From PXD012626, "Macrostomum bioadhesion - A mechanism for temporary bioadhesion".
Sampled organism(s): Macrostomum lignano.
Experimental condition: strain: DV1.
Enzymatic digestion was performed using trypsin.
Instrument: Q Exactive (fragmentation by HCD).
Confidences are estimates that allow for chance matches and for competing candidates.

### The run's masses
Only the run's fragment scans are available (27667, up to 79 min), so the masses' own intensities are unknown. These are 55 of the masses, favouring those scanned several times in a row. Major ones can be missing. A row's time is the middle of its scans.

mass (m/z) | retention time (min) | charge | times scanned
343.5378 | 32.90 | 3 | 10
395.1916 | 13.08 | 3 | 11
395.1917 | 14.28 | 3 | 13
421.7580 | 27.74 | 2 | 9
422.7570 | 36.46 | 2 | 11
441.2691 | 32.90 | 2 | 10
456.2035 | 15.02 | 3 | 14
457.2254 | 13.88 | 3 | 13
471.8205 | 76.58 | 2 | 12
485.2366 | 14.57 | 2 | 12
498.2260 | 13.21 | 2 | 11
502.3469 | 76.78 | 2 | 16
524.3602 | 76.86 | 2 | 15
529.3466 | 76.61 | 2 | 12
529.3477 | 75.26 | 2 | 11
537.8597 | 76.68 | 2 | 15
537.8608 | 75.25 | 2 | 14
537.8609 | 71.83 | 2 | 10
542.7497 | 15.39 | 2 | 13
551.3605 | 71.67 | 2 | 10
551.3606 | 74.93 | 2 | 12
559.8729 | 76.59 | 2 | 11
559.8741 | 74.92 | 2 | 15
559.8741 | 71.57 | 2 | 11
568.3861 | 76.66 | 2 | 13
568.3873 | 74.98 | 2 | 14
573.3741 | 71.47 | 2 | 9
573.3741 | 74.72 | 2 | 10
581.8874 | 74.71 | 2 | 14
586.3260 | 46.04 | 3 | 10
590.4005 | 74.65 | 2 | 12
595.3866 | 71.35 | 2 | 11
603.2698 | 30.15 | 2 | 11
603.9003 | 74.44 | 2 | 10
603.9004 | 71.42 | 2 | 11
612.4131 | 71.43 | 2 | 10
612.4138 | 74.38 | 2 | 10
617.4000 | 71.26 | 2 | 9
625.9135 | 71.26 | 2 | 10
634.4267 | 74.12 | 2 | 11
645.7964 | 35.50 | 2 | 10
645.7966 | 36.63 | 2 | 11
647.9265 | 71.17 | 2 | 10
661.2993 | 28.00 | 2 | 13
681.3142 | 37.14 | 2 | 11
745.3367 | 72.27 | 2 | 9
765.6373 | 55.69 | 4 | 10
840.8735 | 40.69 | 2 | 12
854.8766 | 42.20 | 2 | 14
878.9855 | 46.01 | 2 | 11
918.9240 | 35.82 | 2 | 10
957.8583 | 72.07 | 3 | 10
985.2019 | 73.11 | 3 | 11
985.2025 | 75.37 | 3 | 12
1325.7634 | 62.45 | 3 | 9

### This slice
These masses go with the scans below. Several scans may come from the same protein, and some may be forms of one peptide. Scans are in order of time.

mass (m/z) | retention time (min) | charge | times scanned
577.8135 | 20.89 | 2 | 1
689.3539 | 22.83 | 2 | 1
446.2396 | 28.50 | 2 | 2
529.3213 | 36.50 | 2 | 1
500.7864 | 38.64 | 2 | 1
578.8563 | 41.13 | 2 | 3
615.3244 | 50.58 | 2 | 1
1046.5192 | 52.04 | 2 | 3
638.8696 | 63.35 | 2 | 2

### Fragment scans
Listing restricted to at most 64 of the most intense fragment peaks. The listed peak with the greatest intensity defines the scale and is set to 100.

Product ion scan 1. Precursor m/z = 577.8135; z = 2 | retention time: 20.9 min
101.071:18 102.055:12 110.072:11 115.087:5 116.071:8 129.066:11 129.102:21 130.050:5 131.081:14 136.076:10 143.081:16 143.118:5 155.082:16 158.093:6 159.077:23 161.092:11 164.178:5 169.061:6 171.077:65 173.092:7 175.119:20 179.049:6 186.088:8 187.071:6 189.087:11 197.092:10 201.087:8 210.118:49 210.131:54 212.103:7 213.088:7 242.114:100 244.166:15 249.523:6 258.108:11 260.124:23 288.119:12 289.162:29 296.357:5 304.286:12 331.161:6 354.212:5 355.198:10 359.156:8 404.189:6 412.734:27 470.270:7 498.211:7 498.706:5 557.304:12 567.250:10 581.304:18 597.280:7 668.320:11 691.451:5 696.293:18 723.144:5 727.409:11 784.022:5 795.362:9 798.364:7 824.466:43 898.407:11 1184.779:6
Identified fragments: 244.166 is y2, 557.304 is y5, 727.409 is y7, 824.466 is y8, 412.734 is y8++, 189.087 is b2, 260.124 is b3, 331.161 is b4, 129.102 is y1-H2O, 354.212 is y3-H2O, 355.198 is y3-NH3, 171.077 is b2-H2O, 242.114 is b3-H2O, 161.092 is a2, 581.304 is internal PGLGQQ, 101.071 is Imm-Q
Interpretation: STAAPGLGQQPK - strong, 85%
Source protein: Protein transport protein SEC23 (BOX15_Mlig001228g11, A0A267G400)

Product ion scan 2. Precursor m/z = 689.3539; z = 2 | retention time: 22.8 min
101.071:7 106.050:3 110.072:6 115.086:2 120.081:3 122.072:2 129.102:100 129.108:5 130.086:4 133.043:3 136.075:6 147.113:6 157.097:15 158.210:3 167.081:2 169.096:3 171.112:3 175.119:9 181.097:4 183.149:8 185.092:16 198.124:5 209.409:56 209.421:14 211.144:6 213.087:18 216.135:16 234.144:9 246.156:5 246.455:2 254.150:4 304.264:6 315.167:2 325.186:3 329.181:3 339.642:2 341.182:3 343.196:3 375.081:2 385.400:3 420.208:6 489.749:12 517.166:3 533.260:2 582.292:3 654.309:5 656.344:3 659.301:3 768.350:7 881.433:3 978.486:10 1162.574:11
Identified fragments: 147.113 is y1, 234.144 is y2, 420.208 is y4, 654.309 is y6, 768.350 is y7, 881.433 is y8, 978.486 is y9, 489.749 is y9++, 533.260 is y10++, 1162.574 is y11, 216.135 is b2, 129.102 is y1-H2O, 130.086 is y1-NH3, 198.124 is b2-H2O, 325.186 is internal PLN, 136.075 is Imm-Y
Interpretation: SKPSPLNAYGESK - very strong, 99%
Source protein: Methionine adenosyltransferase 2 subunit beta (A0A1I8FXB9)

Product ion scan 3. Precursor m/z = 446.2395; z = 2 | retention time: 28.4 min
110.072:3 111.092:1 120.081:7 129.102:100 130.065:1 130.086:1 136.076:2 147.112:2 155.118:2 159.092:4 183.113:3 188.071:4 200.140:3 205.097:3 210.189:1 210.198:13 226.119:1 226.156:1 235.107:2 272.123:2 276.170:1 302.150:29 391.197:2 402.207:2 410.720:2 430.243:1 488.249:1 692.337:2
Identified fragments: no ion series assigned
Interpretation: not identified

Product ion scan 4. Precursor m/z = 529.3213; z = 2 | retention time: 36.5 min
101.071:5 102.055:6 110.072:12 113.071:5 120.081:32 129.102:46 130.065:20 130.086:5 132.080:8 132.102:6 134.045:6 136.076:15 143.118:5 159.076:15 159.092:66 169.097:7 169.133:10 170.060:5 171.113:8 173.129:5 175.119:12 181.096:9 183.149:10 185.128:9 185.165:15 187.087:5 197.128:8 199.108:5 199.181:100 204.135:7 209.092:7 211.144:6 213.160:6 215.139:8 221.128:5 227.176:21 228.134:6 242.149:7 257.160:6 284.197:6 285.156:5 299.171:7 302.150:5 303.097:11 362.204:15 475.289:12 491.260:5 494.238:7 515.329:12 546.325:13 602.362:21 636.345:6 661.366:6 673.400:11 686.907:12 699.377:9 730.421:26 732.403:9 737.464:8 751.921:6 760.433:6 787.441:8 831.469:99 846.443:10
Identified fragments: 175.119 is y1, 515.329 is y5, 602.362 is y6, 673.400 is y7, 730.421 is y8, 831.469 is y9, 227.176 is b2, 199.181 is a2, 284.197 is internal GLL
Interpretation: LITGASGLLGR - very strong, 99%
Source protein: Methionine adenosyltransferase 2 subunit beta (A0A1I8FXB9)

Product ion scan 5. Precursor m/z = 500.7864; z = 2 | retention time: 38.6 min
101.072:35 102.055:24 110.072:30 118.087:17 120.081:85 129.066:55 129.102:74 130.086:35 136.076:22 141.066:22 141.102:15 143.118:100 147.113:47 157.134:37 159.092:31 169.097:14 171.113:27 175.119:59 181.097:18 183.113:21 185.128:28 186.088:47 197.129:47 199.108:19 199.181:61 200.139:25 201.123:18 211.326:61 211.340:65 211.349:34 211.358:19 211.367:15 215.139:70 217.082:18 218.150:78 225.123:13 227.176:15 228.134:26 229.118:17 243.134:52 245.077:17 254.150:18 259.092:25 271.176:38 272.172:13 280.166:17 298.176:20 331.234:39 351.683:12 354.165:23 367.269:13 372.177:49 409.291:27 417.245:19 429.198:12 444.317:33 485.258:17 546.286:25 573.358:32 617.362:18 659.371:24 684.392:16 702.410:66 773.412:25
Identified fragments: 147.113 is y1, 218.150 is y2, 331.234 is y3, 444.317 is y4, 573.358 is y5, 702.410 is y6, 129.066 is b2, 186.088 is b3, 129.102 is y1-H2O, 130.086 is y1-NH3, 200.139 is y2-H2O, 201.123 is y2-NH3, 684.392 is y6-H2O, 101.072 is a2, 228.134 is internal GGL, 354.165 is internal LEE-H2O, 372.177 is internal LEE, 429.198 is internal GLEE, 485.258 is internal LEEL, 102.055 is Imm-E
Interpretation: AGGLEELIAK - very strong, 99%
Source protein: Glutaredoxin domain-containing protein (BOX15_Mlig028047g2, A0A267GBU1)

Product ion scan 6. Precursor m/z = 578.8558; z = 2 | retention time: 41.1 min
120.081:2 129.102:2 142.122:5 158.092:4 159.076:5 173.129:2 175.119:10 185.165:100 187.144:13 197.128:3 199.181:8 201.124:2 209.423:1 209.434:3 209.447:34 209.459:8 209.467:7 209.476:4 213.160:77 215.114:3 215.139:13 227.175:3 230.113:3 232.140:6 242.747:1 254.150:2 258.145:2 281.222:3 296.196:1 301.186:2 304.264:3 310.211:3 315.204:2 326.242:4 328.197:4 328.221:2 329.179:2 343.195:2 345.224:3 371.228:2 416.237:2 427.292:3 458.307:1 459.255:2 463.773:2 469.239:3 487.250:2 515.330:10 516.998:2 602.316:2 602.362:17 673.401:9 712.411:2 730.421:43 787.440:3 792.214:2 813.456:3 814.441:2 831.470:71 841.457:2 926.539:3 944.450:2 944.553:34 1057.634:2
Compared with scan 4, the neutral mass is about 99.07 Da heavier. Recurring here: scan 4's y1, y5, y6, y7, y8 and y9. Shifted by that mass: scan 4's b2 to 326.242 (b3 here).
Identified fragments: 175.119 is y1, 232.140 is y2, 345.224 is y3, 458.307 is y4, 515.330 is y5, 602.362 is y6, 673.401 is y7, 730.421 is y8, 831.470 is y9, 416.237 is y9++, 944.553 is y10, 1057.634 is y11, 213.160 is b2, 326.242 is b3, 427.292 is b4, 158.092 is y1-NH3, 215.114 is y2-NH3, 328.197 is y3-NH3, 712.411 is y8-H2O, 813.456 is y9-H2O, 814.441 is y9-NH3, 926.539 is y10-H2O, 463.773 is y10-H2O++, 185.165 is a2, 159.076 is internal TG, 187.144 is internal IT-CO, 197.128 is internal IT-H2O, 199.181 is internal LI-CO, 215.139 is internal IT, 227.175 is internal LI, 230.113 is internal TGA, 258.145 is internal SGL, 310.211 is internal LIT-H2O, 328.221 is internal LIT, 329.179 is internal ASGL, 343.195 is internal ITGA, 371.228 is internal SGLL
Interpretation: VLITGASGLLGR - very strong, 99%
Source protein: Methionine adenosyltransferase 2 subunit beta (A0A1I8FXB9)

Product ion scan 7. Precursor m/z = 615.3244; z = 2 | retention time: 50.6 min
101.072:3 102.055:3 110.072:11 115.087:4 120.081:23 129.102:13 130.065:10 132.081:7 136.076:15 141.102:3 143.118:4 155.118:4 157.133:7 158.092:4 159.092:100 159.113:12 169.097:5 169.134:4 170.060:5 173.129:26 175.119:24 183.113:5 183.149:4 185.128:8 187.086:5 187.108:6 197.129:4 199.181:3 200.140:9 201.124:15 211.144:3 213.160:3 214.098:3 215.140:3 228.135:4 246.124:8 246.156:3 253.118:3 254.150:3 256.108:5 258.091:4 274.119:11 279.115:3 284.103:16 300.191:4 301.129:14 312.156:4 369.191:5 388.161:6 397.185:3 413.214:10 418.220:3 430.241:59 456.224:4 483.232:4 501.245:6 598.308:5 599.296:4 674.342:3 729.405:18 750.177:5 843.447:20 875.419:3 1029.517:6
Identified fragments: 175.119 is y1, 430.241 is y4, 729.405 is y6, 843.447 is y7, 1029.517 is y8, 201.124 is b2, 501.245 is b4, 158.092 is y1-NH3, 413.214 is y4-NH3, 598.308 is y5-H2O, 599.296 is y5-NH3, 183.113 is b2-H2O, 369.191 is b3-H2O, 483.232 is b4-H2O, 173.129 is a2, 141.102 is internal PA-CO, 169.097 is internal PA, 200.140 is internal NI-CO, 228.135 is internal NI, 246.124 is internal SW-CO, 256.108 is internal SW-H2O, 274.119 is internal SW, 301.129 is internal WN, 388.161 is internal SWN, 159.092 is Imm-W
Interpretation: LSWNIWPASR - very strong, 99%
Source protein: Protein transport protein SEC23 (BOX15_Mlig001228g11, A0A267G400)

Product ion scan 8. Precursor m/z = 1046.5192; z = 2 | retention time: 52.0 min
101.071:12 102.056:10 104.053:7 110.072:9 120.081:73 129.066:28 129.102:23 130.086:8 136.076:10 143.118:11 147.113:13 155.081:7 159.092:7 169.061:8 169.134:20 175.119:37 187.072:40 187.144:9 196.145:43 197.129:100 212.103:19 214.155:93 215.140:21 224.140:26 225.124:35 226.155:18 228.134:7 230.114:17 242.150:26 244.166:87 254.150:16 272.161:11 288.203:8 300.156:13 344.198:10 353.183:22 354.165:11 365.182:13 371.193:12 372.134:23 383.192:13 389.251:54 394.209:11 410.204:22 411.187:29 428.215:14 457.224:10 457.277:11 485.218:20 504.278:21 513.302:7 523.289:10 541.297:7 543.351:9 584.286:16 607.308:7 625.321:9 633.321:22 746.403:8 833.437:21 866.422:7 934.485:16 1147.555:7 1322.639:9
Identified fragments: 175.119 is y1, 288.203 is y2, 389.251 is y3, 504.278 is y4, 633.321 is y5, 746.403 is y6, 833.437 is y7, 934.485 is y8, 1322.639 is y11, 242.150 is b2, 371.193 is b3, 428.215 is b4, 541.297 is b5, 224.140 is b2-H2O, 225.124 is b2-NH3, 353.183 is b3-H2O, 354.165 is b3-NH3, 410.204 is b4-H2O, 411.187 is b4-NH3, 523.289 is b5-H2O, 625.321 is b6-NH3, 101.071 is a1, 214.155 is a2, 513.302 is a5, 254.150 is internal GLT-H2O, 272.161 is internal GLT, 300.156 is internal IEG, 102.056 is Imm-E
Interpretation: QIEGLTQC[Carbamidomethyl]DLTSIEDTLR - very strong, 99%
Source protein: Methionine adenosyltransferase 2 subunit beta (A0A1I8FXB9)

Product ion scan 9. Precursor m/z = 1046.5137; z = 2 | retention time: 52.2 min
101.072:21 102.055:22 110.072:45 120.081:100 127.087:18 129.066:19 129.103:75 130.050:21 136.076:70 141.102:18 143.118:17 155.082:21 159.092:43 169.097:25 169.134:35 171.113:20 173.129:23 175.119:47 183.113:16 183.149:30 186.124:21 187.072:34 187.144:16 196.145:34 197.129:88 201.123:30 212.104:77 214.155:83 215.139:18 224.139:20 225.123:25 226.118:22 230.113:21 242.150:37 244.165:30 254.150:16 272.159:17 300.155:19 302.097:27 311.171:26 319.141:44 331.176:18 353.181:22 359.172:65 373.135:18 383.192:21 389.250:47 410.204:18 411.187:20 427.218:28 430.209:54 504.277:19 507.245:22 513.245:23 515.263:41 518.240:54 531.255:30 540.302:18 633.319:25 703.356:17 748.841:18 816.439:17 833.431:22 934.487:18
Same precursor as scan 8 and at about the same time. The peaks in common include scan 8's b2, y1, y3, y4, y5, y7 and y8.
Identified fragments: 175.119 is y1, 389.250 is y3, 504.277 is y4, 633.319 is y5, 833.431 is y7, 934.487 is y8, 242.150 is b2, 224.139 is b2-H2O, 225.123 is b2-NH3, 353.181 is b3-H2O, 410.204 is b4-H2O, 411.187 is b4-NH3, 101.072 is a1, 214.155 is a2, 254.150 is internal GLT-H2O, 272.159 is internal GLT, 300.155 is internal IEG, 102.055 is Imm-E
Interpretation: QIEGLTQC[Carbamidomethyl]DLTSIEDTLR - strong, 90%
Source protein: Methionine adenosyltransferase 2 subunit beta (A0A1I8FXB9)

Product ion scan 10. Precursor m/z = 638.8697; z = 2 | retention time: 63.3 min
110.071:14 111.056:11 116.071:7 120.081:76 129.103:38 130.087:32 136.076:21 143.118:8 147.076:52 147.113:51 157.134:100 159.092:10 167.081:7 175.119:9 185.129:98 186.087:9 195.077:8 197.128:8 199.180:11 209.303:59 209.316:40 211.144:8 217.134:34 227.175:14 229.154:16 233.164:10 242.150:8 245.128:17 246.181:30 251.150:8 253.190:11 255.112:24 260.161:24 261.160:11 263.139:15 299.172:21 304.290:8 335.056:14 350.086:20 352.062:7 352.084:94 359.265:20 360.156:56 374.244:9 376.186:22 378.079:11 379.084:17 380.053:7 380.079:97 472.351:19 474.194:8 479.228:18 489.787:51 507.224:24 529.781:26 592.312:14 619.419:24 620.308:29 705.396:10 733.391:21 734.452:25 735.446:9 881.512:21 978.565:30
Identified fragments: 147.113 is y1, 246.181 is y2, 359.265 is y3, 472.351 is y4, 619.419 is y5, 734.452 is y6, 881.512 is y7, 978.565 is y8, 489.787 is y8++, 185.129 is b2, 299.172 is b3, 129.103 is y1-H2O, 130.087 is y1-NH3, 229.154 is y2-NH3, 157.134 is a2, 360.156 is internal PFD, 374.244 is internal FLL, 376.186 is internal DFL, 507.224 is internal PFDF, 620.308 is internal PFDFL, 733.391 is internal PFDFLL, 120.081 is Imm-F
Interpretation: LANPFDFLLVK - very strong, 99%
Source protein: C2H2-type domain-containing protein (BOX15_Mlig028731g1, A0A267FPI1)

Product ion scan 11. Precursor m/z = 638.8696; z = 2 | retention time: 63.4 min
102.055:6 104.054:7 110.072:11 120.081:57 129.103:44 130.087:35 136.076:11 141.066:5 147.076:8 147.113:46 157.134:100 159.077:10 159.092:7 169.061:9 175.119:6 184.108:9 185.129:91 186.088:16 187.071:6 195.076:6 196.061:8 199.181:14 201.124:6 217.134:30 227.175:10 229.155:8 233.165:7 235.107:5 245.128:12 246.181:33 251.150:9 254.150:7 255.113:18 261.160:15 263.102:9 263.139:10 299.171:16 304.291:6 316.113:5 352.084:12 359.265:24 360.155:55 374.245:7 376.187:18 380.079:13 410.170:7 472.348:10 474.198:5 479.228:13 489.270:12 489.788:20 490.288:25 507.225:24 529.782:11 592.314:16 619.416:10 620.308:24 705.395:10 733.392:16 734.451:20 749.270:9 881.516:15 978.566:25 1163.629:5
Same precursor as scan 10 and at about the same time. The peaks in common include that scan's y2, y3, y4, y5, y6, y7, y8 and y8++.
Identified fragments: 147.113 is y1, 246.181 is y2, 359.265 is y3, 472.348 is y4, 619.416 is y5, 734.451 is y6, 881.516 is y7, 978.566 is y8, 489.788 is y8++, 185.129 is b2, 299.171 is b3, 129.103 is y1-H2O, 130.087 is y1-NH3, 229.155 is y2-NH3, 157.134 is a2, 186.088 is internal AN, 199.181 is internal LL-CO, 217.134 is internal PF-CO, 227.175 is internal LL, 233.165 is internal FL-CO, 235.107 is internal FD-CO, 245.128 is internal PF, 261.160 is internal FL, 263.102 is internal FD, 360.155 is internal PFD, 374.245 is internal FLL, 376.187 is internal DFL, 410.170 is internal FDF, 474.198 is internal NPFD, 489.270 is internal DFLL, 507.225 is internal PFDF, 620.308 is internal PFDFL, 733.392 is internal PFDFLL, 120.081 is Imm-F
Interpretation: LANPFDFLLVK - very strong, 99%
Source protein: C2H2-type domain-containing protein (BOX15_Mlig028731g1, A0A267FPI1)

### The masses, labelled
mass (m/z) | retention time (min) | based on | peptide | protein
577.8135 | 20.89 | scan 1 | STAAPGLGQQPK | Protein transport protein SEC23 (A0A267G400)
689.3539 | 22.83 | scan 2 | SKPSPLNAYGESK | Methionine adenosyltransferase 2 subunit beta (A0A1I8FXB9)
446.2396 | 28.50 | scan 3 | unknown | -
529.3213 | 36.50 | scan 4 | LITGASGLLGR | Methionine adenosyltransferase 2 subunit beta (A0A1I8FXB9)
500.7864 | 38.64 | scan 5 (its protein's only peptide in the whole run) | AGGLEELIAK | Glutaredoxin domain-containing protein (A0A267GBU1) (rests on one peptide)
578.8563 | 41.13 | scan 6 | VLITGASGLLGR | Methionine adenosyltransferase 2 subunit beta (A0A1I8FXB9)
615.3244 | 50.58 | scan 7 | LSWNIWPASR | Protein transport protein SEC23 (A0A267G400)
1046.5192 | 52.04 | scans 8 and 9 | QIEGLTQC[Carbamidomethyl]DLTSIEDTLR | Methionine adenosyltransferase 2 subunit beta (A0A1I8FXB9)
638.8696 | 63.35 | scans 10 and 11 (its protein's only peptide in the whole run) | LANPFDFLLVK | C2H2-type domain-containing protein (A0A267FPI1) (rests on one peptide)

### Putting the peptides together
- Scans 1 and 7: 2 peptides of Protein transport protein SEC23 (BOX15_Mlig001228g11, A0A267G400). These scans cover residues 37-46 and 229-240 of its 796 residues.
- Scans 2, 4, 6, 8 and 9: 4 peptides of Methionine adenosyltransferase 2 subunit beta (A0A1I8FXB9). These scans cover residues 7-18, 41-58 and 129-141 of its 300 residues.